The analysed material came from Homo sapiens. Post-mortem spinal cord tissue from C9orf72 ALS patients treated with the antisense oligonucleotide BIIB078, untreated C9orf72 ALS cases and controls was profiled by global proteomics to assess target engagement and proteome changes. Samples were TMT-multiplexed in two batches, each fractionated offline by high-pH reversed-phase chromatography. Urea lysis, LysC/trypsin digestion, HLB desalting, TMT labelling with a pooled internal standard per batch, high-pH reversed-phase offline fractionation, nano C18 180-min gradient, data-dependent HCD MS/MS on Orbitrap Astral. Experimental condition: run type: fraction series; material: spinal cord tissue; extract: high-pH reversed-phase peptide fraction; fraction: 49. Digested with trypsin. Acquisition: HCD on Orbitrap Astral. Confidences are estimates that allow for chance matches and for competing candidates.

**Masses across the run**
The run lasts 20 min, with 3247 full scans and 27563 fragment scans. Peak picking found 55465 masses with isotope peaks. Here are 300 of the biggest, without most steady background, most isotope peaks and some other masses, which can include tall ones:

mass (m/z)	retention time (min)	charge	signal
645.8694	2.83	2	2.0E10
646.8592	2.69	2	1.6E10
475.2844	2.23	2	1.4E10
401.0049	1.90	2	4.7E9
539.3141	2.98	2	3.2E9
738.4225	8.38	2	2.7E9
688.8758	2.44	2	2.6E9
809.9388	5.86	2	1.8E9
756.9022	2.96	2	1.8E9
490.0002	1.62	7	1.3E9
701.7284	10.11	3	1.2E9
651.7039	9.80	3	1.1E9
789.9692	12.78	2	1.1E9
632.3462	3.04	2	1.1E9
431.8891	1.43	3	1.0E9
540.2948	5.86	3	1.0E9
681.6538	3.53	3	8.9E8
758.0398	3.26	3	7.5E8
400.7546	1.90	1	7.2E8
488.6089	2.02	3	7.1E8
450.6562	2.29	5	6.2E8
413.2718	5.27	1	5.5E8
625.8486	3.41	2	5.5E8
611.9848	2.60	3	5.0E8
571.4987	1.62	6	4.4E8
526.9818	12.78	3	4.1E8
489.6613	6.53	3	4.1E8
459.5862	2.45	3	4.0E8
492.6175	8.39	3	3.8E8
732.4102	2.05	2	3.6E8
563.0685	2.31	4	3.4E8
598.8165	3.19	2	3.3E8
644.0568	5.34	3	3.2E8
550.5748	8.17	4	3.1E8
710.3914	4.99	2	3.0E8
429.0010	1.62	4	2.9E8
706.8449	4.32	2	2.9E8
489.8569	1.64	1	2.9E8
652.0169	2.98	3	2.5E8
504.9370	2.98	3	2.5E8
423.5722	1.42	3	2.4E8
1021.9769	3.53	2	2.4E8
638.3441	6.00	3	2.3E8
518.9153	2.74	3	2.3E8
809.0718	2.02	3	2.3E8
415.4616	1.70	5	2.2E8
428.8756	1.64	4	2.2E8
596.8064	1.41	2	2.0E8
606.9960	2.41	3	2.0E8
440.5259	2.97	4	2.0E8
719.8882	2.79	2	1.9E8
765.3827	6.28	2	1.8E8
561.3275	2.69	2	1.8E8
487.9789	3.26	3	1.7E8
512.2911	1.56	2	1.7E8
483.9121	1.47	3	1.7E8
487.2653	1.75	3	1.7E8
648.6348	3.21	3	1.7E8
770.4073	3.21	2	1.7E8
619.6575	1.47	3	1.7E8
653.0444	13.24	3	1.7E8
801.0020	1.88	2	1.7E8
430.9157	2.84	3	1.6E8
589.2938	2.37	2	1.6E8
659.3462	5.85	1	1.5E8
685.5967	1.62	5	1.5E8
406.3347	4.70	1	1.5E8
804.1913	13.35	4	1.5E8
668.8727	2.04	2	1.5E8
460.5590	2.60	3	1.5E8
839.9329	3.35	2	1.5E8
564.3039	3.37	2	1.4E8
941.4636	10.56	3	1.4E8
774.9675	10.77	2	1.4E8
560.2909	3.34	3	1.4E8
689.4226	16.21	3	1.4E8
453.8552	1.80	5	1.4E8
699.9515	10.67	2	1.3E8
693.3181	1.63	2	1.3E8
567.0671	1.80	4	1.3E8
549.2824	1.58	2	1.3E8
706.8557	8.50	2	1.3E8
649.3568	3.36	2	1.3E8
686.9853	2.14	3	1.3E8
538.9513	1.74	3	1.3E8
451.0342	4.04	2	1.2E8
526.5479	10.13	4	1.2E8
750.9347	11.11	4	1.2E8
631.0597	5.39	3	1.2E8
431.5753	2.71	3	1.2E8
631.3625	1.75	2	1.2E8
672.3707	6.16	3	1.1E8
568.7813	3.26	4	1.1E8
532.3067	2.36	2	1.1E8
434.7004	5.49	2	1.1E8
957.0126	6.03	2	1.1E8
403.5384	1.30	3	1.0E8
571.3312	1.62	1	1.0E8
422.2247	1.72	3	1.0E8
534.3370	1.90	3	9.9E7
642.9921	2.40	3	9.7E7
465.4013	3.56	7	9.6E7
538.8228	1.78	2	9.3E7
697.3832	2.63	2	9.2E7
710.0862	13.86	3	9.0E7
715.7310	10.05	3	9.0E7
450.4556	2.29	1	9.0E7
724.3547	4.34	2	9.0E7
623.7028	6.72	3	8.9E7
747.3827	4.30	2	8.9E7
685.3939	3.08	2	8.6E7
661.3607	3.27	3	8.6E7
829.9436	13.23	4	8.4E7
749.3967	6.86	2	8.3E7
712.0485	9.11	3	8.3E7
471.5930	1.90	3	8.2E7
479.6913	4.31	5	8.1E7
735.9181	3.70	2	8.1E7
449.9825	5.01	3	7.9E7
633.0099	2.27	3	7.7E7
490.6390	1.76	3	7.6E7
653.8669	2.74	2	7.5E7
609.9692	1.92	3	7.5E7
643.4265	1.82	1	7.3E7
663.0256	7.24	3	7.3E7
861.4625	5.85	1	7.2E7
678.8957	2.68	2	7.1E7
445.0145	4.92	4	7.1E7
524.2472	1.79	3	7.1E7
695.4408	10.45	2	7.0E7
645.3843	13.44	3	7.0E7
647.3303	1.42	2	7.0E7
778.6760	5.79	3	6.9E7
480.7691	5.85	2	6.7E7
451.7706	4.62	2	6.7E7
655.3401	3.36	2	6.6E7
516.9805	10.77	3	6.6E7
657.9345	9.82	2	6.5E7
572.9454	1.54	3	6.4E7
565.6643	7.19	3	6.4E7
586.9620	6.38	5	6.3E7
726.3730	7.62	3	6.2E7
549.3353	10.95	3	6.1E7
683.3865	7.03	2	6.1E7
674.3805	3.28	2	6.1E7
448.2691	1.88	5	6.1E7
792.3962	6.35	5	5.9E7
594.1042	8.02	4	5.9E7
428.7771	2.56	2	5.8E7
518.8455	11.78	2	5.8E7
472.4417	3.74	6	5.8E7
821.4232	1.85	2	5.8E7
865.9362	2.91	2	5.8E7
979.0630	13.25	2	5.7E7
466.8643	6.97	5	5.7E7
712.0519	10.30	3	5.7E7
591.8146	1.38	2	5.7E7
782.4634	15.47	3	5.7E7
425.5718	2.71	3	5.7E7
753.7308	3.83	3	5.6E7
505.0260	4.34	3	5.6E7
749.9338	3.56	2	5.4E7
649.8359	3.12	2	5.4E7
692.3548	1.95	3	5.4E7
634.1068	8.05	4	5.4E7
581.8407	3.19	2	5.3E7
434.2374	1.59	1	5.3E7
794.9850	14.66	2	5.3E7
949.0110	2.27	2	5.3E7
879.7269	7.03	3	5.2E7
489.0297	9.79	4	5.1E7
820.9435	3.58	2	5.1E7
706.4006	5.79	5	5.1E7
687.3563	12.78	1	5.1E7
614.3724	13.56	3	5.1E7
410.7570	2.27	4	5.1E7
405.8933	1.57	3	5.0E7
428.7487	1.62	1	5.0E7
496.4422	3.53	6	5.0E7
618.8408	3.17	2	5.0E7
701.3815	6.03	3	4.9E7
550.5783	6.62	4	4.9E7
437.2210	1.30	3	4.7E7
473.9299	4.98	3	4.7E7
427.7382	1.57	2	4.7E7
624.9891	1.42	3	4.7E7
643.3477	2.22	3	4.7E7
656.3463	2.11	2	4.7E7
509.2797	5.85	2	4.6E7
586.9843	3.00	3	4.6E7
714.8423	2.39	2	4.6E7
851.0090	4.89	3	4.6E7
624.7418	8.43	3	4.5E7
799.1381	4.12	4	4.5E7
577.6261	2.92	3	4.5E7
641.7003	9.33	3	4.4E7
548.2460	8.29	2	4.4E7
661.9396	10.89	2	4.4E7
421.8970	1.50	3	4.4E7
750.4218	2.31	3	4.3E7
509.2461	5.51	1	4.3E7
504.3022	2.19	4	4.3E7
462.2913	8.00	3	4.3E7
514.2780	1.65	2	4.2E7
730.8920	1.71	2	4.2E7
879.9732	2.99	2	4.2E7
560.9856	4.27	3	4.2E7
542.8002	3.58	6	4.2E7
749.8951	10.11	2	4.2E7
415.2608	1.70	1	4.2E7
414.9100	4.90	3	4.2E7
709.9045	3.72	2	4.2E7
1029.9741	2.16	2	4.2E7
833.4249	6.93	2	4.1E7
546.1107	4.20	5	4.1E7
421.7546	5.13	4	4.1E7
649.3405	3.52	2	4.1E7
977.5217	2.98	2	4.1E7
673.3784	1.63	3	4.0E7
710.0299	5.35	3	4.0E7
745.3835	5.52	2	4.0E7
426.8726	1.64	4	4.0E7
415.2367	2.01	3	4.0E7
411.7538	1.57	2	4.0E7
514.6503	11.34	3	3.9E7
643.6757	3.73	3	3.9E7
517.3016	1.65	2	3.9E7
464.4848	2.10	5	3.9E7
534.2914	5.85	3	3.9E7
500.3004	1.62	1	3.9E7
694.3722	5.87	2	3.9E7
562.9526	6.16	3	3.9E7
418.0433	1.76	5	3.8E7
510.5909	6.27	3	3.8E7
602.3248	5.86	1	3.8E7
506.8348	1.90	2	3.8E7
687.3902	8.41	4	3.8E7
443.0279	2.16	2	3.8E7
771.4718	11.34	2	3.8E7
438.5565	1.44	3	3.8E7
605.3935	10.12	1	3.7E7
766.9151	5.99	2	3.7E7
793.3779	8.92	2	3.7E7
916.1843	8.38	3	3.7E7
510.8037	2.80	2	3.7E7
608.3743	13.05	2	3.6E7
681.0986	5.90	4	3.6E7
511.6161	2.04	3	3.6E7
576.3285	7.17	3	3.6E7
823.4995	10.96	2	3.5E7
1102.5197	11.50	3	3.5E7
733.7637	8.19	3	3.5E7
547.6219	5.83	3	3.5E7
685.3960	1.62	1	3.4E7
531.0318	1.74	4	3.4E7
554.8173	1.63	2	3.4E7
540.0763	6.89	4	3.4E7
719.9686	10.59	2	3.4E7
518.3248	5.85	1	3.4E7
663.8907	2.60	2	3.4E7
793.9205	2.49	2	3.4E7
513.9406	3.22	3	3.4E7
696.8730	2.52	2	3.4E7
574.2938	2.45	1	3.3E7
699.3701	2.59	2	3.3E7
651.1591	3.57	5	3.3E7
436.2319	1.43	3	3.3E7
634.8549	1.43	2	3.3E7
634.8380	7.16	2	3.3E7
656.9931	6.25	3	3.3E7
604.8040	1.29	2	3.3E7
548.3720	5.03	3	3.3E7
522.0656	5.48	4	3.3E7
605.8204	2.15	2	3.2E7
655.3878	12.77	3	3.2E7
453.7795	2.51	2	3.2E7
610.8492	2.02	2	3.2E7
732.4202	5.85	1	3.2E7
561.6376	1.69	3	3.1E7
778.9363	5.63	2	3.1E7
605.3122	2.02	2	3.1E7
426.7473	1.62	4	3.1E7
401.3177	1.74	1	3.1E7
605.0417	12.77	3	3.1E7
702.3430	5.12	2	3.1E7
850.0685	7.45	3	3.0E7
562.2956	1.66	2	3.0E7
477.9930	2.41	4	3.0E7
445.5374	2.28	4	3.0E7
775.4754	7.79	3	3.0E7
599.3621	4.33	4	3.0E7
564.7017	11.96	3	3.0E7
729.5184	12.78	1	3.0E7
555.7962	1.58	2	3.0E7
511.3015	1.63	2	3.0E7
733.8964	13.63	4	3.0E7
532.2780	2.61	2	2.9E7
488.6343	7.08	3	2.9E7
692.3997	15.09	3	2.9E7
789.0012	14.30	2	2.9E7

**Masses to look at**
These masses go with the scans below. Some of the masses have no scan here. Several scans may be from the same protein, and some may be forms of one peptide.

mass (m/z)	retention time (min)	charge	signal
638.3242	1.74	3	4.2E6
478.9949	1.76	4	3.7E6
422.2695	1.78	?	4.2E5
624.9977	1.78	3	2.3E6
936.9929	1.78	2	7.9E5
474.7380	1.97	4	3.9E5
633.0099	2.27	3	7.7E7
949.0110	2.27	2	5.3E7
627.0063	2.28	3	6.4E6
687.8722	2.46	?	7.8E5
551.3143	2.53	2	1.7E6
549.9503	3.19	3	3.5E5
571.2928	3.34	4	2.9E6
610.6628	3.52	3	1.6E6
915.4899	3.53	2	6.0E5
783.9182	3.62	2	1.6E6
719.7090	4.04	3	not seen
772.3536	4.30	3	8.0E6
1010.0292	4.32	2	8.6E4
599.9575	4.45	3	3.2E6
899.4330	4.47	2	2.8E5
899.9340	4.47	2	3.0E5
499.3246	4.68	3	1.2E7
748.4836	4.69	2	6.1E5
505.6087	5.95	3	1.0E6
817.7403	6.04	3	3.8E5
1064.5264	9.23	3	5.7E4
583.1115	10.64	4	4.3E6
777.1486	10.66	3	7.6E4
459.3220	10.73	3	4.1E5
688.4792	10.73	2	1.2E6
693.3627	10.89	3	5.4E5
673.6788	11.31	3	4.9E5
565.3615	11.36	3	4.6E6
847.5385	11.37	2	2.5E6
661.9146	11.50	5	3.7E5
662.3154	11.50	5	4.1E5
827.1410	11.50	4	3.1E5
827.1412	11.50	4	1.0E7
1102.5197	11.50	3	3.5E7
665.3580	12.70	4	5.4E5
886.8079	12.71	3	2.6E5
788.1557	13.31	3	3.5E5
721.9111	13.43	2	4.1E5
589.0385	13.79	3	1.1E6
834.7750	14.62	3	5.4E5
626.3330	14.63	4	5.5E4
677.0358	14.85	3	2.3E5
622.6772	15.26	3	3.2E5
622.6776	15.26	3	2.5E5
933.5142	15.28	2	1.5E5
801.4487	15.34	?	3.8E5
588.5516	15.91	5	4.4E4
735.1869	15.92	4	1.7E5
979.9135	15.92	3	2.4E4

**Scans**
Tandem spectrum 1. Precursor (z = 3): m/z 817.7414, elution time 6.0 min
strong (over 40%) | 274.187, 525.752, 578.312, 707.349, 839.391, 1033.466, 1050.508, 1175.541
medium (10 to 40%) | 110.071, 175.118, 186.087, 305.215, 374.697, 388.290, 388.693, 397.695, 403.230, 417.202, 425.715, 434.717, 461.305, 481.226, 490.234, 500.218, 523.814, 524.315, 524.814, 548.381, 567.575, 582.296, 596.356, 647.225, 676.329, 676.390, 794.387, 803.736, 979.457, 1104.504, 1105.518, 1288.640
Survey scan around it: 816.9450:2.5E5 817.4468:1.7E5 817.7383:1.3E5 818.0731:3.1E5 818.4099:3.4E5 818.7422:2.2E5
Explained peaks:
mz,ion
175.118,y1
274.187,y2
403.230,y3
676.329,y6
839.391,y7
1033.466,y9
1104.504,y10
1175.541,y11
1288.640,y12
578.312,b3
707.349,b4
794.387,b5
979.457,b7
1050.508,b8
186.087,int GQ
110.071,immonium H
305.215,intact tag
Plausible peptides:
- (tmtpro)-SADESGQALLAAGHYASDEVR (99%)
Protein: Spectrin alpha chain, non-erythrocytic 1 (SPTAN1, Q13813)

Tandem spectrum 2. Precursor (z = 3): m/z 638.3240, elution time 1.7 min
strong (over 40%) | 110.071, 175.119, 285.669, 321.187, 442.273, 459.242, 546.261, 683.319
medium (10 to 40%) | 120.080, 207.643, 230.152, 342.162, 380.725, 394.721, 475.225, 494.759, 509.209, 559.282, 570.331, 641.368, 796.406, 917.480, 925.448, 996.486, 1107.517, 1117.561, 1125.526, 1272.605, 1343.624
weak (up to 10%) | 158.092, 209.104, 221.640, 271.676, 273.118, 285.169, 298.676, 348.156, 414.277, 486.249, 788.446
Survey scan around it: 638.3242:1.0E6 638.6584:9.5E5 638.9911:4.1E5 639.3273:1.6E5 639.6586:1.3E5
Explained peaks:
mz,ion
175.119,y1
475.225,y4
546.261,y5
683.319,y6
342.162,y6^2+
796.406,y7
925.448,y8
996.486,y9
1125.526,y10
1272.605,y11
1343.624,y12
442.273,b1
221.640,b1^2+
570.331,b2
285.669,b2^2+
641.368,b3
321.187,b3^2+
788.446,b4
394.721,b4^2+
917.480,b5
459.242,b5^2+
494.759,b6^2+
1117.561,b7
559.282,b7^2+
158.092,y1-NH3
273.118,y2-NH3
1107.517,y10-H2O
486.249,b6-NH3^2+
414.277,a1
209.104,int HA
348.156,int AFE
110.071,immonium H
120.080,immonium F
Plausible peptides:
- (tmtpro)-HQAFEAELHANADR (99%)
Protein: Spectrin alpha chain, non-erythrocytic 1 (SPTAN1, Q13813)

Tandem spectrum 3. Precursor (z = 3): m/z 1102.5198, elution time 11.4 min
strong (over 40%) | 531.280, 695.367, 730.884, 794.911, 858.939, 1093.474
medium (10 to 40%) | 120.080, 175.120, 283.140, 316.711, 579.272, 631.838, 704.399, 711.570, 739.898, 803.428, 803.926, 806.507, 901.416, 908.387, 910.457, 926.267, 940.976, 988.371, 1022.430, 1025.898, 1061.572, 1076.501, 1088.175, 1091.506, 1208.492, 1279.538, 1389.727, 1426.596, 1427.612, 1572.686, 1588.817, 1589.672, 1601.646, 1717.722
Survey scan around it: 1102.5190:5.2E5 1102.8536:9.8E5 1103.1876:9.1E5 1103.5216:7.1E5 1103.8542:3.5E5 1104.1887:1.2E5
Explained peaks:
mz,ion
175.120,y1
579.272,y4
908.387,y7
1022.430,y8
1093.474,y9
1208.492,y10
1279.538,y11
1426.596,y12
1589.672,y13
1717.722,y14
704.399,b3
1061.572,b6
531.280,b6^2+
1389.727,b9
695.367,b9^2+
730.884,b10^2+
1588.817,b11
794.911,b11^2+
858.939,b12^2+
120.080,immonium F
1427.612,y12 M+1
Plausible peptides:
- (tmtpro)-RQDLEDSLQAQQYFADANEAESWMR (99%)
Protein: Spectrin alpha chain, non-erythrocytic 1 (SPTAN1, Q13813)

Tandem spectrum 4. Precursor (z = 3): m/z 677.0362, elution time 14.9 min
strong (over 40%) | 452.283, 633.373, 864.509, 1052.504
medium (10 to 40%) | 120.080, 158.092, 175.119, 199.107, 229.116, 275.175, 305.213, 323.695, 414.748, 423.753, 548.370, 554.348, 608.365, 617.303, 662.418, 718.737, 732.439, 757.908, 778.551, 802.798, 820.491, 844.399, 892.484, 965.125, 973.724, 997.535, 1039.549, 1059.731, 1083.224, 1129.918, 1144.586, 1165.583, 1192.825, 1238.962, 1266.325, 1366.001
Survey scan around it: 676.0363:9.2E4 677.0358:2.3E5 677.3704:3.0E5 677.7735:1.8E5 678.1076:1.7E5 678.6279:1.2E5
Explained peaks:
mz,ion
175.119,y1
633.373,y5
732.439,y6
892.484,y7
1052.504,y8
1165.583,y9
452.283,b1
662.418,b3
864.509,b5
158.092,y1-NH3
199.107,int PT
120.080,immonium F
305.213,intact tag
Plausible peptides:
- (tmtpro)-FPITTLC(cam)C(cam)VPTIFR (99%)
Protein: Acyl-coenzyme A synthetase ACSM5, mitochondrial (ACSM5, Q6NUN0)

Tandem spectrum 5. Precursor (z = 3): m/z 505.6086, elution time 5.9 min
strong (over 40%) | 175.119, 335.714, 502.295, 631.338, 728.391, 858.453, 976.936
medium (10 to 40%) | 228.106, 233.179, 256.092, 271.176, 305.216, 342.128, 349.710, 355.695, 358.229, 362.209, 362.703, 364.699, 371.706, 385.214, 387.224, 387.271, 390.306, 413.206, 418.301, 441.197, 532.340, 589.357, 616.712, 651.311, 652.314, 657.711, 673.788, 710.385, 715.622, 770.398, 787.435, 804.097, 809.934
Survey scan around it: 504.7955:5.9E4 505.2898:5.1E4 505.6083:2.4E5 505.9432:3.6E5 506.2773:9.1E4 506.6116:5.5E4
Explained peaks:
mz,ion
175.119,y1
387.271,y3
502.295,y4
631.338,y5
728.391,y6
364.699,y6^2+
413.206,y7^2+
418.301,b1
532.340,b2
589.357,b3
787.435,b5
271.176,y2-NH3
710.385,y6-H2O
355.695,y6-H2O^2+
770.398,b5-NH3
390.306,a1
256.092,int GTD(-h2o)
342.128,int PED
441.197,int PEDV
Plausible peptides:
- (tmtpro)-LNGTD(-h2o)PEDVIR (50%)
- (tmtpro)-LNGT(-h2o)DPEDVIR (35%)
Protein: Myosin regulatory light polypeptide 9 (MYL9, P24844) (or a close relative)

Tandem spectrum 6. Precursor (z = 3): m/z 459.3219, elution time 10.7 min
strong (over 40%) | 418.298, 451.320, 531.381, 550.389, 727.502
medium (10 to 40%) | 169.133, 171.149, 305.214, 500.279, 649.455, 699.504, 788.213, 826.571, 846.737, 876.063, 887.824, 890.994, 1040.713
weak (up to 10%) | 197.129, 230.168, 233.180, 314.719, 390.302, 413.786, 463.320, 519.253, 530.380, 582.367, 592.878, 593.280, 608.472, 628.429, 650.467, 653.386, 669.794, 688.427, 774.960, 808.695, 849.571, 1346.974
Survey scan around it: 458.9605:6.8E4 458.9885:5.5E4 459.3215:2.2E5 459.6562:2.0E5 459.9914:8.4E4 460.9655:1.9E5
Explained peaks:
mz,ion
451.320,y1
550.389,y2
649.455,y3
418.298,b1
531.381,b2
628.429,b3
727.502,b4
826.571,b5
390.302,a1
699.504,a4
169.133,int PV-CO
197.129,int PV
305.214,intact tag
Plausible peptides:
- (tmtpro)-IIPVVVK(tmtpro) (99%)
Protein: N-terminal kinase-like protein (SCYL1, Q96KG9)

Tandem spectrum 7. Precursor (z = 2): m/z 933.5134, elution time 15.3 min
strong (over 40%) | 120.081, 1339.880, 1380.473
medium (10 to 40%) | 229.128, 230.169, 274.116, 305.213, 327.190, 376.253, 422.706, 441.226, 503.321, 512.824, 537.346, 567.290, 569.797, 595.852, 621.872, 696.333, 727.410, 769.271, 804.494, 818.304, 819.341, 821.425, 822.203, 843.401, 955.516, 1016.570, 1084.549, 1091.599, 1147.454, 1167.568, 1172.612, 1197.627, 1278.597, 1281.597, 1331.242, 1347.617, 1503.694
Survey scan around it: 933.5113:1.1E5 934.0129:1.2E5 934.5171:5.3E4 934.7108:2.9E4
Explained peaks:
mz,ion
567.290,b2
696.333,b3
843.401,b4
1084.549,b6
1197.627,b7
120.081,immonium F
305.213,intact tag
Plausible peptides:
- (tmtpro)-MMEFLQLMSK(tmtpro) (98%)
Protein: Ubiquitin-associated protein 1 (UBAP1, Q9NZ09)

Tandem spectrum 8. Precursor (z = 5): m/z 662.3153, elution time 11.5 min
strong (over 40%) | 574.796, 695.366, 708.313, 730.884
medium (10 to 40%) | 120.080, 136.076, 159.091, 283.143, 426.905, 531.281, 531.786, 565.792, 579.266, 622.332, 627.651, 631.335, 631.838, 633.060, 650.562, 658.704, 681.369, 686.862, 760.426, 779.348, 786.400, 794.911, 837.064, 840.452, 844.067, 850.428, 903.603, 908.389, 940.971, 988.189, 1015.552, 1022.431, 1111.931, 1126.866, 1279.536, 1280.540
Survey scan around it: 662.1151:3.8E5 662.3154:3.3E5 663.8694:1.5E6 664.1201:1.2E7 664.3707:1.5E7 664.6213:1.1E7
Explained peaks:
mz,ion
579.266,y4
708.313,y5
779.348,y6
908.389,y7
1022.431,y8
1279.536,y11
531.281,b6^2+
574.796,b7^2+
631.335,b8^2+
695.366,b9^2+
730.884,b10^2+
794.911,b11^2+
565.792,b7-H2O^2+
622.332,b8-H2O^2+
686.862,b9-NH3^2+
786.400,b11-NH3^2+
850.428,b12-NH3^2+
120.080,immonium F
136.076,immonium Y
159.091,immonium W
531.786,b6^2+ M+1
631.838,b8^2+ M+1
1280.540,y11 M+1
Plausible peptides:
- (tmtpro)-RQDLEDSLQAQQYFADANEAESWMR selected as M+2 (98%)
Protein: Spectrin alpha chain, non-erythrocytic 1 (SPTAN1, Q13813)

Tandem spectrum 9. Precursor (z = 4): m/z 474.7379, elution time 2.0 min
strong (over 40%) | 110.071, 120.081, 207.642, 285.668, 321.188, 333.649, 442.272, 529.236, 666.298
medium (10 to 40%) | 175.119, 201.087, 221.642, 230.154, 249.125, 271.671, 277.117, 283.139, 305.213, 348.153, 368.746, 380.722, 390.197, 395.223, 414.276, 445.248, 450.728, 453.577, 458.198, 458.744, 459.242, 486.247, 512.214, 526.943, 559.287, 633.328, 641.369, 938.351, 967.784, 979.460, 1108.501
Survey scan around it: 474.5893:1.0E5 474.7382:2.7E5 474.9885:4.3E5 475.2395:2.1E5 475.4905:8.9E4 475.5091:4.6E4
Compared with scan 2, this peptide measures about 17.03 Da lighter. Shared peaks include that scan's b1, b1^2+, b2^2+, b3, b3^2+, b5^2+, b7^2+ and y1. Shifted by that mass, divided by the ion's charge: that scan's y4 to 458.198, y5 to 529.236, y6 to 666.298, y6^2+ to 333.649, y9 to 979.460.
Explained peaks:
mz,ion
175.119,y1
458.198,y4
529.236,y5
666.298,y6
333.649,y6^2+
390.197,y7^2+
979.460,y9
1108.501,y10
442.272,b1
221.642,b1^2+
285.668,b2^2+
641.369,b3
321.188,b3^2+
459.242,b5^2+
559.287,b7^2+
512.214,y5-NH3
450.728,b5-NH3^2+
486.247,b6-NH3^2+
414.276,a1
201.087,int EA
249.125,int FE-CO
277.117,int FE
348.153,int AFE
110.071,immonium H
120.081,immonium F
305.213,intact tag
Plausible peptides:
- (tmtpro)-HQAFEAELHAN(-nh3)ADR (70%)
- another sequence or form (30%)
Protein: Spectrin alpha chain, non-erythrocytic 1 (SPTAN1, Q13813), if the peptide is right

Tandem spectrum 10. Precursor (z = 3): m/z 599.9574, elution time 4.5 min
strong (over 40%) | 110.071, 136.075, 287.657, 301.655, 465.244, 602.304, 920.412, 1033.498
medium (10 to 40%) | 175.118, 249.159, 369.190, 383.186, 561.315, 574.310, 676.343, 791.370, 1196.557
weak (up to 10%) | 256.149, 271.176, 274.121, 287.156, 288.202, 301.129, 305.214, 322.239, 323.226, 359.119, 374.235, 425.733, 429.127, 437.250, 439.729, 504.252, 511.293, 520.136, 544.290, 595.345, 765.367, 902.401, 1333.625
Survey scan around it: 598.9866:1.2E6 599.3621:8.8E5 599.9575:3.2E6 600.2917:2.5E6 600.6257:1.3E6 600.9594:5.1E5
Explained peaks:
mz,ion
175.118,y1
288.202,y2
561.315,y4
676.343,y5
791.370,y6
920.412,y7
1033.498,y8
1196.557,y9
1333.625,y10
465.244,b1
602.304,b2
301.655,b2^2+
765.367,b3
383.186,b3^2+
439.729,b4^2+
504.252,b5^2+
271.176,y2-NH3
544.290,y4-NH3
902.401,y7-H2O
437.250,a1
574.310,a2
274.121,int C(cam)L
301.129,int HY
520.136,int EDDC(cam)
110.071,immonium H
136.075,immonium Y
305.214,intact tag
Plausible peptides:
- (tmtpro)-C(cam)HYIEDDC(cam)LLR (99%)
Protein: ATP synthase subunit s, mitochondrial (DMAC2L, Q99766)

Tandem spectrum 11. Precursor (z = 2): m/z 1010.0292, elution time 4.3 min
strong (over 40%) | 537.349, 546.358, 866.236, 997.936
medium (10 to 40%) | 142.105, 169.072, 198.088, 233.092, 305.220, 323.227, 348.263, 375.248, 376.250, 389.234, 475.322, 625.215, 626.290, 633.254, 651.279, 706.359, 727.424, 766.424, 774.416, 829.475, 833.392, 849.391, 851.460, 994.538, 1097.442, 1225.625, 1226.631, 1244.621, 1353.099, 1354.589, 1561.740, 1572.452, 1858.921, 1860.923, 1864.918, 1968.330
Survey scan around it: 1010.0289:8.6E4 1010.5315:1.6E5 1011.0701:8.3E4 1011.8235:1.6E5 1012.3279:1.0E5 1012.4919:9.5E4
Explained peaks:
mz,ion
766.424,y4
994.538,y6
376.250,b1
475.322,b2
546.358,b3
348.263,a1
Plausible peptides:
- (tmtpro)-AVANYDSVEEGEK(tmtpro) (90%)
Protein: Peroxisomal multifunctional enzyme type 2 (HSD17B4, P51659)

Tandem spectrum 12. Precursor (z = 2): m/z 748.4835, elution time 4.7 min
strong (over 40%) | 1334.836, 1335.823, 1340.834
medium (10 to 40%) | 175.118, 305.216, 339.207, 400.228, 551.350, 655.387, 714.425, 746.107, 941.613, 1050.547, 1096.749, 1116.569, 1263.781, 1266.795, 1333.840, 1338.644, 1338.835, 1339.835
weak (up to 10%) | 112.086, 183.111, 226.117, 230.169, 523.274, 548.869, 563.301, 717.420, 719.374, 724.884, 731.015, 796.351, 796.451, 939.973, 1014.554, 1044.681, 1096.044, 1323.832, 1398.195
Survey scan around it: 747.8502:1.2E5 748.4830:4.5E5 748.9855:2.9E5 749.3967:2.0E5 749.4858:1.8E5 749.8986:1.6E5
Explained peaks:
mz,ion
175.118,y1
400.228,y3
1044.681,y6
551.350,b2
548.869,b4^2+
112.086,immonium R-NH3
305.216,intact tag
Plausible peptides:
- (tmtpro)-FVLK(tmtpro)PQR (90%)
Protein: Glutathione synthetase (GSS, P48637)

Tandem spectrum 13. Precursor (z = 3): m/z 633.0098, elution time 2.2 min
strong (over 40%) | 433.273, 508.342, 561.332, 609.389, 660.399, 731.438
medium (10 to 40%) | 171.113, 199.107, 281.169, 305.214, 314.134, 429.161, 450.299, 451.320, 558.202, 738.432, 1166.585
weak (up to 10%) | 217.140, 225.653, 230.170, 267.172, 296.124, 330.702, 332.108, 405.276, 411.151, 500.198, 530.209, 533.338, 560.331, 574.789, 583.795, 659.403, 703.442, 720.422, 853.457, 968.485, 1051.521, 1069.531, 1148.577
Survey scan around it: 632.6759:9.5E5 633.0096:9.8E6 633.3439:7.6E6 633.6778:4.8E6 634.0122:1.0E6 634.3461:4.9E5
Explained peaks:
mz,ion
451.320,y1
508.342,y2
609.389,y3
738.432,y4
853.457,y5
968.485,y6
1069.531,y7
1166.585,y8
583.795,y8^2+
433.273,b1
561.332,b2
660.399,b3
731.438,b4
720.422,y4-H2O
1051.521,y7-H2O
1148.577,y8-H2O
574.789,y8-H2O^2+
405.276,a1
533.338,a2
703.442,a4
171.113,int VA
199.107,int PT
296.124,int PTD-H2O
314.134,int PTD
332.108,int TDD
429.161,int PTDD
558.202,int PTDDE
305.214,intact tag
Plausible peptides:
- (tmtpro)-QQVAPTDDETGK(tmtpro) (99%)
Protein: Spectrin alpha chain, non-erythrocytic 1 (SPTAN1, Q13813)

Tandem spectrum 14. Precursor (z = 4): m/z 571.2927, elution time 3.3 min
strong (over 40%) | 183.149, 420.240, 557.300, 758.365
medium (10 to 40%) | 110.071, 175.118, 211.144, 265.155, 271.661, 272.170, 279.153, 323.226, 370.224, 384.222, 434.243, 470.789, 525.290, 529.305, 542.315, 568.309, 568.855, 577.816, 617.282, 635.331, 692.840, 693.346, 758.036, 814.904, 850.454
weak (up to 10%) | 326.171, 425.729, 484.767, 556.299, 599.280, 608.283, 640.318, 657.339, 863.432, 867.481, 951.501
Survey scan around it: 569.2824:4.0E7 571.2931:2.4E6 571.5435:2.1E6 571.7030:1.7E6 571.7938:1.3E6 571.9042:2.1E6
Explained peaks:
mz,ion
175.118,y1
272.170,y2
542.315,y4
271.661,y4^2+
657.339,y5
867.481,y7
434.243,y7^2+
484.767,y8^2+
577.816,y10^2+
635.331,y11^2+
692.840,y12^2+
758.365,y13^2+
814.904,y14^2+
863.432,y15^2+
420.240,b1
557.300,b2
279.153,b2^2+
384.222,b4^2+
608.283,b8^2+
525.290,y4-NH3
640.318,y5-NH3
850.454,y7-NH3
425.729,y7-NH3^2+
951.501,y8-NH3
599.280,b8-H2O^2+
529.305,a2
183.149,int PL-CO
211.144,int PL
326.171,int PID
110.071,immonium H
693.346,y12^2+ M+1
Plausible peptides:
- (tmtpro)-DHPLMDDSVTPIDNRPR (99%)
Protein: Semaphorin-4D (SEMA4D, Q92854)

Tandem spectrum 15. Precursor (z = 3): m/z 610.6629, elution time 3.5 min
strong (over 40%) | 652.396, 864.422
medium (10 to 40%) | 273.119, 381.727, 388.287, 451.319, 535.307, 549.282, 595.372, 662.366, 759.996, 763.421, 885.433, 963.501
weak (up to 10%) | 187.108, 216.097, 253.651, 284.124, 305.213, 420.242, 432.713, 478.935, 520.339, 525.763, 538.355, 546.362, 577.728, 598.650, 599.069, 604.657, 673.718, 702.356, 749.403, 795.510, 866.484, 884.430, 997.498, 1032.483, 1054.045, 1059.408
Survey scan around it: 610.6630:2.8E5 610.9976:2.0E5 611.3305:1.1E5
Explained peaks:
mz,ion
451.319,y1
538.355,y2
595.372,y3
652.396,y4
420.242,b1
549.282,b2
662.366,b3
749.403,b4
864.422,b5
963.501,b6
520.339,y2-H2O
763.421,y5-NH3
381.727,y5-H2O^2+
604.657,prec-H2O^3+
187.108,int VS
216.097,int SQ
273.119,int SQG
305.213,intact tag
Plausible peptides:
- (tmtpro)-DELSDVSQGGSK(tmtpro) (99%)
Protein: C-Jun-amino-terminal kinase-interacting protein 4 (SPAG9, O60271)

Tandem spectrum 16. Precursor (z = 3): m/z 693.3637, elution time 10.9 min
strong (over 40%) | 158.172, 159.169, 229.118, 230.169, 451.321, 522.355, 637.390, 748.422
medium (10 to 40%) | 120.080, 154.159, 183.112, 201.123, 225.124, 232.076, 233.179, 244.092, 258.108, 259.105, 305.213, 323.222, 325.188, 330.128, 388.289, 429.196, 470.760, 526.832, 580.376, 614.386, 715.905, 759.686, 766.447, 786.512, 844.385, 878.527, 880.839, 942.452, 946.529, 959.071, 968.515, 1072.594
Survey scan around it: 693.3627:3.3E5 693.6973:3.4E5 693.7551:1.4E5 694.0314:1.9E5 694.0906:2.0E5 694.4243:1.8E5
Explained peaks:
mz,ion
451.321,y1
522.355,y2
637.390,y3
878.527,y5
229.118,b2
429.196,b4
844.385,b8
748.422,y4-NH3
201.123,a2
330.128,int EEA
305.213,intact tag
Plausible peptides:
- VEEALAC(cam)AVQELQDAK(tmtpro) (90%)
Protein: FYVE and coiled-coil domain-containing protein 1 (FYCO1, Q9BQS8)

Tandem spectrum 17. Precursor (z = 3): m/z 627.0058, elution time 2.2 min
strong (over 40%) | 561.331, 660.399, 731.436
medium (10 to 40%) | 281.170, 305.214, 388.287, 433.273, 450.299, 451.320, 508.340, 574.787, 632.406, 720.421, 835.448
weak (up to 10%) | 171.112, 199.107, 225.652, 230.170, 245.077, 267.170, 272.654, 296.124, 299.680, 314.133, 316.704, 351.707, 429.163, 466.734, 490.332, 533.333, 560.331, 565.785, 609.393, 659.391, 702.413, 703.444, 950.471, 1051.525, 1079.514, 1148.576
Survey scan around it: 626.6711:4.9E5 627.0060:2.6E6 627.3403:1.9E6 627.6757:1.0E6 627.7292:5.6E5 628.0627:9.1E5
Compared with scan 13, this peptide measures about 18.01 Da lighter. Shared peaks include scan 13's b1, b2, b3, b4, y1, y2 and y3. Moved by the same mass: scan 13's y4 to 720.421, y5 to 835.448, y6 to 950.471, y7 to 1051.525, y8 to 1148.576.
Explained peaks:
mz,ion
451.320,y1
508.340,y2
609.393,y3
720.421,y4
835.448,y5
950.471,y6
1051.525,y7
1148.576,y8
574.787,y8^2+
433.273,b1
561.331,b2
660.399,b3
731.436,b4
490.332,y2-H2O
702.413,y4-H2O
351.707,y4-H2O^2+
466.734,y6-H2O^2+
565.785,y8-H2O^2+
533.333,a2
632.406,a3
703.444,a4
171.112,int VA
199.107,int PT
296.124,int PTD-H2O
314.133,int PTD
429.163,int PTDD
305.214,intact tag
Plausible peptides:
- (tmtpro)-QQVAPTDDE(-h2o)TGK(tmtpro) (70%)
- (tmtpro)-QQVAPTDDET(-h2o)GK(tmtpro) (10%)
- another sequence or form (20%)
Protein: Spectrin alpha chain, non-erythrocytic 1 (SPTAN1, Q13813)

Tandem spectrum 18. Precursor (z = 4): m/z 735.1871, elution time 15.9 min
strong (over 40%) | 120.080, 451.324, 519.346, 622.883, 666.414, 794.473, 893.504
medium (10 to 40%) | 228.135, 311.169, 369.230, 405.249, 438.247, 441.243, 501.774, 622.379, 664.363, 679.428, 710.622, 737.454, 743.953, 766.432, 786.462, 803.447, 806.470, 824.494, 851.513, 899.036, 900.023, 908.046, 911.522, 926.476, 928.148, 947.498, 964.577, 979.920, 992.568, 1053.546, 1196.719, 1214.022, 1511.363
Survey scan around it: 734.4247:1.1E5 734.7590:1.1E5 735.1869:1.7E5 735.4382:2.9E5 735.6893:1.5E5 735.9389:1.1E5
Explained peaks:
mz,ion
451.324,y1
622.883,y9^2+
679.428,y10^2+
743.953,y11^2+
794.473,y12^2+
908.046,y14^2+
964.577,y15^2+
519.346,b2
666.414,b3
737.454,b4
824.494,b5
911.522,b6
899.036,y14-H2O^2+
806.470,b5-H2O
893.504,b6-H2O
992.568,b7-H2O
979.920,prec^3+
228.135,int LN
120.080,immonium F
Plausible peptides:
- (tmtpro)-TLFASSVLNLTELAALRPDLGK(tmtpro) (99%)
Protein: tRNA-queuosine alpha-mannosyltransferase (GTDC1, Q4AE62)

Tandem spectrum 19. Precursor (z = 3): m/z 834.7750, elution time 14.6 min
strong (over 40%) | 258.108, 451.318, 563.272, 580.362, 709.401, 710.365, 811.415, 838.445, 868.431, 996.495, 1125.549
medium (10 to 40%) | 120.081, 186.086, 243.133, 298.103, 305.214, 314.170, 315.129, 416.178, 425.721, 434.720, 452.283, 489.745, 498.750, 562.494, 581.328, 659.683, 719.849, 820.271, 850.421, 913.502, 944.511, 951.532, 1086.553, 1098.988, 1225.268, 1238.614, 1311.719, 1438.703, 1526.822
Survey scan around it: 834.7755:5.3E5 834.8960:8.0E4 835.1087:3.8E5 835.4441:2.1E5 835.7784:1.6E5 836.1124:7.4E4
Explained peaks:
mz,ion
451.318,y1
580.362,y2
709.401,y3
838.445,y4
951.532,y5
452.283,b1
581.328,b2
710.365,b3
811.415,b4
868.431,b5
996.495,b6
1125.549,b7
1238.614,b8
1438.703,b10
850.421,b5-H2O
186.086,int GQ
243.133,int EL
258.108,int QE
314.170,int ELA
315.129,int GQE
416.178,int ETGQ
120.081,immonium F
305.214,intact tag
Plausible peptides:
- (tmtpro)-FEETGQELAELLEEEK(tmtpro) (99%)
Protein: ADP-ribosylation factor-like protein 3 (ARL3, P36405)

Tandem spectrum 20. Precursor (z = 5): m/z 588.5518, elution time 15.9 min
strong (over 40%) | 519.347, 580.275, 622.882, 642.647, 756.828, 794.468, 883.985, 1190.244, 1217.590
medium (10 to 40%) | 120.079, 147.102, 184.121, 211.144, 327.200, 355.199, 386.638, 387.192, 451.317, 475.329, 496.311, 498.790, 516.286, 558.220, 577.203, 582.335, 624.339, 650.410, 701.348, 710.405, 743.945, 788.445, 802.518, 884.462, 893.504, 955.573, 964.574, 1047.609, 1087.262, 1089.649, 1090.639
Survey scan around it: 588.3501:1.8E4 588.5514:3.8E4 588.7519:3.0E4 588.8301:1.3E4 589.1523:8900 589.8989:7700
Explained peaks:
mz,ion
451.317,y1
622.882,y9^2+
743.945,y11^2+
794.468,y12^2+
964.574,y15^2+
519.347,b2
955.573,y15-H2O^2+
893.504,b6-H2O
327.200,int VLN
120.079,immonium F
Plausible peptides:
- (tmtpro)-TLFASSVLNLTELAALRPDLGK(tmtpro) selected as M+1 (85%)
- another sequence or form (15%)
Protein: tRNA-queuosine alpha-mannosyltransferase (GTDC1, Q4AE62)

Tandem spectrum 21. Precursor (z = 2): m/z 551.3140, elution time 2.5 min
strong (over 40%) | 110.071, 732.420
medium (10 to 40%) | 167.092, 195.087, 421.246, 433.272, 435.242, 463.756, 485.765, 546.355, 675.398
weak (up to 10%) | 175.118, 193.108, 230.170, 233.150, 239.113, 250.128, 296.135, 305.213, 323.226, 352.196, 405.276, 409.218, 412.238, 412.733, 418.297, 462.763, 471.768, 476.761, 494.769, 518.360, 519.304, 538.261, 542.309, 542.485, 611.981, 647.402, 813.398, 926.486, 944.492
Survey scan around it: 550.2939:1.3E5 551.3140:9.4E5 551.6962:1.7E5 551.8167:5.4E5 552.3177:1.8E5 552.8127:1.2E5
Explained peaks:
mz,ion
233.150,y2
433.272,b1
546.355,b2
675.398,b3
732.420,b4
435.242,b5^2+
485.765,b6^2+
352.196,y3-H2O
409.218,y4-H2O
538.261,y5-H2O
476.761,b6-H2O^2+
405.276,a1
518.360,a2
647.402,a3
542.309,prec-H2O^2+
167.092,int GH-CO
195.087,int GH
239.113,int HT
296.135,int GHT
110.071,immonium H
305.213,intact tag
Plausible peptides:
- (tmtpro)-QIEGHTI (98%)
Protein: NADH dehydrogenase [ubiquinone] flavoprotein 1, mitochondrial (NDUFV1, P49821)

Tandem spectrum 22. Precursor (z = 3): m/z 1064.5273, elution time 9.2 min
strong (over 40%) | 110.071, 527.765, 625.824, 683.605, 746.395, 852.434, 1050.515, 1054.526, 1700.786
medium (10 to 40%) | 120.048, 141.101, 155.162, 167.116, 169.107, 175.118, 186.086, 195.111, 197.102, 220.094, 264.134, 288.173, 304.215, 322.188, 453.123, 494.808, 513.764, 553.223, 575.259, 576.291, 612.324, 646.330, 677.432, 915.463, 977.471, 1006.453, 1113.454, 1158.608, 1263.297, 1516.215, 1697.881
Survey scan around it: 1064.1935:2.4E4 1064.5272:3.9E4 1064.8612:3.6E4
Explained peaks:
mz,ion
175.118,y1
322.188,y2
1054.526,b7
527.765,b7^2+
576.291,b8^2+
625.824,b9^2+
746.395,b11^2+
1006.453,y8-H2O
575.259,int PQDHP
110.071,immonium H
Plausible peptides:
- (tmtpro)-SANPQDHPVIQPNYLSTETDIEDFR selected as M+1 (45%)
- (tmtpro)-SANPQDHPVIQPN(deam)YLSTETDIEDFR (40%)
- another sequence or form (15%)
Protein: Choline dehydrogenase, mitochondrial (CHDH, Q8NE62)

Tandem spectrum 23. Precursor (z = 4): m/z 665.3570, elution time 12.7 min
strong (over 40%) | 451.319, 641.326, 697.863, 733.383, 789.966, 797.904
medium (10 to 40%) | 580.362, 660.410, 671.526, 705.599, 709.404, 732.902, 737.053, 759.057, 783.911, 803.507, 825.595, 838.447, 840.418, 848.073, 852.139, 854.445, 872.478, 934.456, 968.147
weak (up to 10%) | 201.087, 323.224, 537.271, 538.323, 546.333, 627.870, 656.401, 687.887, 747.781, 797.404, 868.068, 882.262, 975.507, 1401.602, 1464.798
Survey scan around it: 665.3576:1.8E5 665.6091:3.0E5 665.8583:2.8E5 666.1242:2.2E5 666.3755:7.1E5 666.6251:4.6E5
Compared with scan 19, the neutral mass is about 156.10 Da heavier. Recurring here: scan 19's y1, y2, y3 and y4.
Explained peaks:
mz,ion
451.319,y1
580.362,y2
709.404,y3
838.447,y4
641.326,b8^2+
697.863,b9^2+
733.383,b10^2+
797.904,b11^2+
854.445,b12^2+
975.507,b14^2+
201.087,int AE
Plausible peptides:
- (tmtpro)-RFEETGQELAELLEEEK(tmtpro) (99%)
Protein: ADP-ribosylation factor-like protein 3 (ARL3, P36405)

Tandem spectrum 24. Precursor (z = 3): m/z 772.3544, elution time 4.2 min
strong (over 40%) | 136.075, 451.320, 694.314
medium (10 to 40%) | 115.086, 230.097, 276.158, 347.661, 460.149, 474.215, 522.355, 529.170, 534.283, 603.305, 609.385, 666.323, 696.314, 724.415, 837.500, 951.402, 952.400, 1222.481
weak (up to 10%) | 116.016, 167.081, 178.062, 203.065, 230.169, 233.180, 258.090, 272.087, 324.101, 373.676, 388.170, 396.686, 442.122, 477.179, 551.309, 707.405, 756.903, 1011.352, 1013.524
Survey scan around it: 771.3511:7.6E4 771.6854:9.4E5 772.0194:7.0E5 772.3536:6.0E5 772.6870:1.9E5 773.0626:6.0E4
Explained peaks:
mz,ion
451.320,y1
522.355,y2
609.385,y3
724.415,y4
837.500,y5
534.283,b2
694.314,b3
951.402,b5
666.323,a3
203.065,int SD
230.097,int C(cam)P-CO
258.090,int C(cam)P
324.101,int C(cam)Y
460.149,int PC(cam)SD
136.075,immonium Y
952.400,b5 M+1
Plausible peptides:
- (tmtpro)-DNC(cam)PC(cam)SDC(cam)YLDSAK(tmtpro) selected as M+2 (99%)
Protein: Gamma-butyrobetaine dioxygenase (BBOX1, O75936)

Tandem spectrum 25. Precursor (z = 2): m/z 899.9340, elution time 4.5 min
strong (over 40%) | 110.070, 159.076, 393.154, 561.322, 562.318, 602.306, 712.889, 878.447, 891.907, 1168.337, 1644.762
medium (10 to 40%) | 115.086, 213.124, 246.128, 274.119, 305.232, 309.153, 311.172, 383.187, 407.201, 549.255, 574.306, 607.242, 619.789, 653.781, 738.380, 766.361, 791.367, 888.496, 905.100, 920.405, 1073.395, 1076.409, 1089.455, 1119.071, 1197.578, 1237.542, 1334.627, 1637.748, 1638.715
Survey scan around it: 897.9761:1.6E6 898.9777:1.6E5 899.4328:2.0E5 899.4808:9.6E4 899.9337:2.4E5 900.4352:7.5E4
Explained peaks:
mz,ion
561.322,y4
791.367,y6
920.405,y7
602.306,b2
878.447,b4
1237.542,b7
574.306,a2
110.070,immonium H
Plausible peptides:
- (tmtpro)-C(cam)HYIEDDC(cam)LLR selected as M+1 (55%)
- another sequence or form (45%)
Protein: ATP synthase subunit s, mitochondrial (DMAC2L, Q99766), if the peptide is right

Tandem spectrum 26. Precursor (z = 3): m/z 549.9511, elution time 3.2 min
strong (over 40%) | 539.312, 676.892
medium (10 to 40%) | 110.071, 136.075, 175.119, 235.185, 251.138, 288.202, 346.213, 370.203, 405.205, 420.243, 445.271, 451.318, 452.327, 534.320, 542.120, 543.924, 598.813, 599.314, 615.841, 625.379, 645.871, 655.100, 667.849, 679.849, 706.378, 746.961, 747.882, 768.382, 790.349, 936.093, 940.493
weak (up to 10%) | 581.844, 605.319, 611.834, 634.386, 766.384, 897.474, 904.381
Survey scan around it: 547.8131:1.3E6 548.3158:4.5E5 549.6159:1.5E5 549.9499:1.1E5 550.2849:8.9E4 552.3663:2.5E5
Explained peaks:
mz,ion
175.119,y1
679.849,b10^2+
110.071,immonium H
Plausible peptides:
- (tmtpro)-AFEAELHANADR (30%)
- another sequence or form (70%)
Protein: Spectrin alpha chain, non-erythrocytic 1 (SPTAN1, Q13813), if the peptide is right

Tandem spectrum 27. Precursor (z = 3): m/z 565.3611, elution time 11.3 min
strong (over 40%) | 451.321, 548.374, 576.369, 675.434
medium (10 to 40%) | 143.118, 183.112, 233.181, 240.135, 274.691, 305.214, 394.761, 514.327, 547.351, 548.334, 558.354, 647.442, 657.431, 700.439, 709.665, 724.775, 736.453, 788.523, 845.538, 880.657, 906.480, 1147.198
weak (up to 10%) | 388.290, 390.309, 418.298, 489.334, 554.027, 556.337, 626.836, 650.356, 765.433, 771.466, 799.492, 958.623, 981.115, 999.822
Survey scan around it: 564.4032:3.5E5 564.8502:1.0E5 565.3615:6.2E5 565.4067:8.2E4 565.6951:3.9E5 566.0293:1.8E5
Explained peaks:
mz,ion
451.321,y1
548.374,y2
274.691,y2^2+
736.453,y4
418.298,b1
489.334,b2
576.369,b3
675.434,b4
788.523,b5
845.538,b6
958.623,b7
558.354,b3-H2O
657.431,b4-H2O
390.309,a1
647.442,a4
305.214,intact tag
Plausible peptides:
- (tmtpro)-IASVLGISTPK(tmtpro) (99%)
Protein: Protein FAM177A1 (FAM177A1, Q8N128)

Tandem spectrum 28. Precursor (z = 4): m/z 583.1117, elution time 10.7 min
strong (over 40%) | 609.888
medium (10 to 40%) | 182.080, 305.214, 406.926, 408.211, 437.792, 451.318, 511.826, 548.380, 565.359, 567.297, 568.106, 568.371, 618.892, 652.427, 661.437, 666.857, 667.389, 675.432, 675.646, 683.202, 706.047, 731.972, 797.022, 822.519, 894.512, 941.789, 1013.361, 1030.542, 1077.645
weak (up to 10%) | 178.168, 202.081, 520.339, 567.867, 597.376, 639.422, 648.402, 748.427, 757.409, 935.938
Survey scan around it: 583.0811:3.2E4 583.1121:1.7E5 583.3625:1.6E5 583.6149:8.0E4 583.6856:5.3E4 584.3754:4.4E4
Explained peaks:
mz,ion
451.318,y1
565.359,y2
511.826,b4^2+
568.371,b5^2+
618.892,b6^2+
675.432,b7^2+
731.972,b8^2+
648.402,y3-H2O
609.888,b6-H2O^2+
305.214,intact tag
Plausible peptides:
- (tmtpro)-K(tmtpro)GDILTLLNSTNK(tmtpro) (99%)
Protein: Spectrin alpha chain, non-erythrocytic 1 (SPTAN1, Q13813)

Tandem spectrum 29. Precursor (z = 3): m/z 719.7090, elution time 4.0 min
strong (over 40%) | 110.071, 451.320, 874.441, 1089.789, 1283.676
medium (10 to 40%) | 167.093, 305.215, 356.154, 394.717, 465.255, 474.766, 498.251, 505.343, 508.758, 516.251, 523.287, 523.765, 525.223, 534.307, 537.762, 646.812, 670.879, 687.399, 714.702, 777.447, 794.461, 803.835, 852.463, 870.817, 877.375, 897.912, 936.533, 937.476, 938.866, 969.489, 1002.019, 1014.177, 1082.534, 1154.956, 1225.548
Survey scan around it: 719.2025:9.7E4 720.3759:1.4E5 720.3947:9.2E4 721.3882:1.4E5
Explained peaks:
mz,ion
451.320,y1
794.461,y4
936.533,y6
523.287,b2
937.476,b6
537.762,b7^2+
646.812,b9^2+
687.399,b4-CH4SO
110.071,immonium H
305.215,intact tag
Plausible peptides:
- (tmtpro)-AM(ox)VEEGHFAAEDVK(tmtpro) (99%)
Protein: Spectrin alpha chain, non-erythrocytic 1 (SPTAN1, Q13813)

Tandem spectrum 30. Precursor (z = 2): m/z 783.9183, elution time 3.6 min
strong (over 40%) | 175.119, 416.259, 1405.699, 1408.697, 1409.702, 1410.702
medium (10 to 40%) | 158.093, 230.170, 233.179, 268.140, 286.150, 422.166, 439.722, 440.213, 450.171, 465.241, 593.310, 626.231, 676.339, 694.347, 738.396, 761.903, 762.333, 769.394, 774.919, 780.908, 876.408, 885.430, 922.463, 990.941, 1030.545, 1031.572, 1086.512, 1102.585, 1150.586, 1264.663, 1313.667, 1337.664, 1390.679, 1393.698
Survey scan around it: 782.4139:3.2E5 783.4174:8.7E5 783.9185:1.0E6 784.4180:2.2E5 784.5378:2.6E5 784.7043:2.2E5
Explained peaks:
mz,ion
175.119,y1
416.259,y3
1030.545,y9
465.241,b1
593.310,b3
694.347,b4
922.463,b6
1150.586,b8
158.093,y1-NH3
286.150,y2-NH3
676.339,b4-H2O
774.919,prec-NH3^2+
Plausible peptides:
- (tmtpro)-C(cam)AGTVEVEIQR selected as M+1 (99%)
Protein: Scavenger receptor cysteine-rich type 1 protein M130 (CD163, Q86VB7)

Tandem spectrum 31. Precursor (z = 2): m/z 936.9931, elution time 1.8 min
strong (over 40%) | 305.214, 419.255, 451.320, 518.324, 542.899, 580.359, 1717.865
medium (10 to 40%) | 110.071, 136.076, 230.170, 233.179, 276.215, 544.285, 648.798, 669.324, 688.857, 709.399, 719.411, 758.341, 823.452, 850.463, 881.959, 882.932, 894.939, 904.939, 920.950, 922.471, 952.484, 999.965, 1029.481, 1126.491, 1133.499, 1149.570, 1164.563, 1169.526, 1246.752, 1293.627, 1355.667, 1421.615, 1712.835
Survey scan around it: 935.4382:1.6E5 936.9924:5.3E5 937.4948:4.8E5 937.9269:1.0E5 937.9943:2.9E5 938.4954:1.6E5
Explained peaks:
mz,ion
451.320,y1
580.359,y2
709.399,y3
823.452,y4
952.484,y5
1355.667,y10
419.255,b1
518.324,b2
850.463,b6
1164.563,b9
1293.627,b10
1149.570,y8-H2O
669.324,y10-H2O^2+
305.214,intact tag
Plausible peptides:
- (tmtpro)-NVSTGSAENEEK(tmtpro) (99%)
Protein: C-Jun-amino-terminal kinase-interacting protein 4 (SPAG9, O60271)

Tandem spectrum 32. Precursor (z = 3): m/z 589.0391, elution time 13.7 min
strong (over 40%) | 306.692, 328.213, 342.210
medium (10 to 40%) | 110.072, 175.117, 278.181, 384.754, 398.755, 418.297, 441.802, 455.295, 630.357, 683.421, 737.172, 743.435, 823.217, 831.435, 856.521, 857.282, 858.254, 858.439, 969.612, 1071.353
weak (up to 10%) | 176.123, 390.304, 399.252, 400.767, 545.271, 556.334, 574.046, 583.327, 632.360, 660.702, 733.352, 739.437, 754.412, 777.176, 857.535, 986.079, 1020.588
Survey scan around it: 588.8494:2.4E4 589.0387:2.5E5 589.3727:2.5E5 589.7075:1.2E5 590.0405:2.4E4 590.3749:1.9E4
Explained peaks:
mz,ion
175.117,y1
630.357,y5
743.435,y6
856.521,y7
969.612,y8
418.297,b1
278.181,b2^2+
306.692,b3^2+
683.421,b4
342.210,b4^2+
398.755,b5^2+
455.295,b6^2+
390.304,a1
110.072,immonium H
Plausible peptides:
- (tmtpro)-IHGALLILNELVR (99%)
Protein: Serine/threonine-protein kinase mTOR (MTOR, P42345)

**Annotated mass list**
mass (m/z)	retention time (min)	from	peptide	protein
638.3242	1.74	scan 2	(tmtpro)-HQAFEAELHANADR	SPTAN1
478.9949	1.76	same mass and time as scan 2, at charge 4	(tmtpro)-HQAFEAELHANADR	SPTAN1
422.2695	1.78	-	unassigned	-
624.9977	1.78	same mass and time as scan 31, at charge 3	(tmtpro)-NVSTGSAENEEK(tmtpro)	SPAG9
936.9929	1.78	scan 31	(tmtpro)-NVSTGSAENEEK(tmtpro)	SPAG9
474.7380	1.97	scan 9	(tmtpro)-HQAFEAELHAN(-nh3)ADR (uncertain)	SPTAN1, if the peptide is right
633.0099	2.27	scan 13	(tmtpro)-QQVAPTDDETGK(tmtpro)	SPTAN1
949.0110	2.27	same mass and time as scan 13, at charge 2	(tmtpro)-QQVAPTDDETGK(tmtpro)	SPTAN1
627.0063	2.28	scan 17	(tmtpro)-QQVAPTDDE(-h2o)TGK(tmtpro) (site uncertain)	SPTAN1
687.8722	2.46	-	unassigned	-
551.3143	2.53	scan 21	(tmtpro)-QIEGHTI	NDUFV1
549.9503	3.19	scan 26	(tmtpro)-AFEAELHANADR (only a guess)	SPTAN1, if the peptide is right
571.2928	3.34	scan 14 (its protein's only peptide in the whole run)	(tmtpro)-DHPLMDDSVTPIDNRPR	SEMA4D (rests on one peptide)
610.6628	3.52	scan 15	(tmtpro)-DELSDVSQGGSK(tmtpro)	SPAG9
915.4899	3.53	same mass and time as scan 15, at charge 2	(tmtpro)-DELSDVSQGGSK(tmtpro)	SPAG9
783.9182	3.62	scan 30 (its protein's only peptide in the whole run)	(tmtpro)-C(cam)AGTVEVEIQR selected as M+1	CD163 (rests on one peptide)
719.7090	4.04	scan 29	(tmtpro)-AM(ox)VEEGHFAAEDVK(tmtpro)	SPTAN1
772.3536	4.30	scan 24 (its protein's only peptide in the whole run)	(tmtpro)-DNC(cam)PC(cam)SDC(cam)YLDSAK(tmtpro) selected as M+2	BBOX1 (rests on one peptide)
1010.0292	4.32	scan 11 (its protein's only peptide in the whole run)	(tmtpro)-AVANYDSVEEGEK(tmtpro)	HSD17B4 (rests on one peptide)
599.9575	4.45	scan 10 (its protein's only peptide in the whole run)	(tmtpro)-C(cam)HYIEDDC(cam)LLR	DMAC2L (rests on one peptide)
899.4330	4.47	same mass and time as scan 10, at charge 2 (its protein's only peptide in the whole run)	(tmtpro)-C(cam)HYIEDDC(cam)LLR	DMAC2L (rests on one peptide)
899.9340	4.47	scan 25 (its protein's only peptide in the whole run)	(tmtpro)-C(cam)HYIEDDC(cam)LLR selected as M+1 (uncertain)	DMAC2L, if the peptide is right (rests on one peptide)
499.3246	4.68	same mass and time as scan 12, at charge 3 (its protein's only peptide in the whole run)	(tmtpro)-FVLK(tmtpro)PQR	GSS (rests on one peptide)
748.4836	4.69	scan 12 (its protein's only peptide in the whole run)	(tmtpro)-FVLK(tmtpro)PQR	GSS (rests on one peptide)
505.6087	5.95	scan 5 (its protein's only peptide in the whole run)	(tmtpro)-LNGTD(-h2o)PEDVIR (site uncertain)	MYL9 (or a close relative) (rests on one peptide)
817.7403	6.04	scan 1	(tmtpro)-SADESGQALLAAGHYASDEVR	SPTAN1
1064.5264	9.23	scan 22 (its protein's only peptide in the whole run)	(tmtpro)-SANPQDHPVIQPNYLSTETDIEDFR selected as M+1 (uncertain)	CHDH (rests on one peptide)
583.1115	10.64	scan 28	(tmtpro)-K(tmtpro)GDILTLLNSTNK(tmtpro)	SPTAN1
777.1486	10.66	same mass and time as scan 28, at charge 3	(tmtpro)-K(tmtpro)GDILTLLNSTNK(tmtpro)	SPTAN1
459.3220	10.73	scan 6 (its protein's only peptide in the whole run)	(tmtpro)-IIPVVVK(tmtpro)	SCYL1 (rests on one peptide)
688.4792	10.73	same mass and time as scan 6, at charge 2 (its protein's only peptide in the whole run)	(tmtpro)-IIPVVVK(tmtpro)	SCYL1 (rests on one peptide)
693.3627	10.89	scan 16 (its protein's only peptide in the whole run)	VEEALAC(cam)AVQELQDAK(tmtpro)	FYCO1 (rests on one peptide)
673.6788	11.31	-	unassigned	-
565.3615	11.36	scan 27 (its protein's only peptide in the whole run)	(tmtpro)-IASVLGISTPK(tmtpro)	FAM177A1 (rests on one peptide)
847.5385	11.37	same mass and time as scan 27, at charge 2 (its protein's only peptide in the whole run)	(tmtpro)-IASVLGISTPK(tmtpro)	FAM177A1 (rests on one peptide)
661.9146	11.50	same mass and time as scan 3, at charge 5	(tmtpro)-RQDLEDSLQAQQYFADANEAESWMR	SPTAN1
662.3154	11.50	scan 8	(tmtpro)-RQDLEDSLQAQQYFADANEAESWMR selected as M+2	SPTAN1
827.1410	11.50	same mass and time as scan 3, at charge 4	(tmtpro)-RQDLEDSLQAQQYFADANEAESWMR	SPTAN1
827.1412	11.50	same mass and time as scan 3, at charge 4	(tmtpro)-RQDLEDSLQAQQYFADANEAESWMR	SPTAN1
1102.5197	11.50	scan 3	(tmtpro)-RQDLEDSLQAQQYFADANEAESWMR	SPTAN1
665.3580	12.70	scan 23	(tmtpro)-RFEETGQELAELLEEEK(tmtpro)	ARL3
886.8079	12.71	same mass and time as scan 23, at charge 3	(tmtpro)-RFEETGQELAELLEEEK(tmtpro)	ARL3
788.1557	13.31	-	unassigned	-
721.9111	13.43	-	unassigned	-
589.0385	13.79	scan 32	(tmtpro)-IHGALLILNELVR	MTOR
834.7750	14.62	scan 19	(tmtpro)-FEETGQELAELLEEEK(tmtpro)	ARL3
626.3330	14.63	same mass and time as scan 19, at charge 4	(tmtpro)-FEETGQELAELLEEEK(tmtpro)	ARL3
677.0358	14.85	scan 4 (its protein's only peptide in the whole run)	(tmtpro)-FPITTLC(cam)C(cam)VPTIFR	ACSM5 (rests on one peptide)
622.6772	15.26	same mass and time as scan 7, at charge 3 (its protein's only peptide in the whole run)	(tmtpro)-MMEFLQLMSK(tmtpro)	UBAP1 (rests on one peptide)
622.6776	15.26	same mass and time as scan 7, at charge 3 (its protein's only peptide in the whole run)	(tmtpro)-MMEFLQLMSK(tmtpro)	UBAP1 (rests on one peptide)
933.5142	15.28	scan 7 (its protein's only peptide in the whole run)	(tmtpro)-MMEFLQLMSK(tmtpro)	UBAP1 (rests on one peptide)
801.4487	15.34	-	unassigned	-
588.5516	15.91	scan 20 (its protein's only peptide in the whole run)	(tmtpro)-TLFASSVLNLTELAALRPDLGK(tmtpro) selected as M+1	GTDC1 (rests on one peptide)
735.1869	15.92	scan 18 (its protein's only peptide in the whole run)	(tmtpro)-TLFASSVLNLTELAALRPDLGK(tmtpro)	GTDC1 (rests on one peptide)
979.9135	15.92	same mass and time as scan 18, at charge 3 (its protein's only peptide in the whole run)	(tmtpro)-TLFASSVLNLTELAALRPDLGK(tmtpro)	GTDC1 (rests on one peptide)

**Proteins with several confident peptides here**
- Scans 1, 2, 3, 8, 13, 17, 28 and 29: 6 peptides of Spectrin alpha chain, non-erythrocytic 1 (SPTAN1, Q13813). These scans cover residues 419-439, 849-862, 883-907, 958-969, 990-1002 and 1592-1605 of its 2472 residues. Scans 9 and 26 may belong here too.
- Scans 15 and 31: 2 peptides of C-Jun-amino-terminal kinase-interacting protein 4 (SPAG9, O60271). These scans cover residues 262-273 and 327-338 of its 1321 residues.
- Scans 19 and 23: 2 peptides of ADP-ribosylation factor-like protein 3 (ARL3, P36405). These scans cover residues 99-115 of its 182 residues.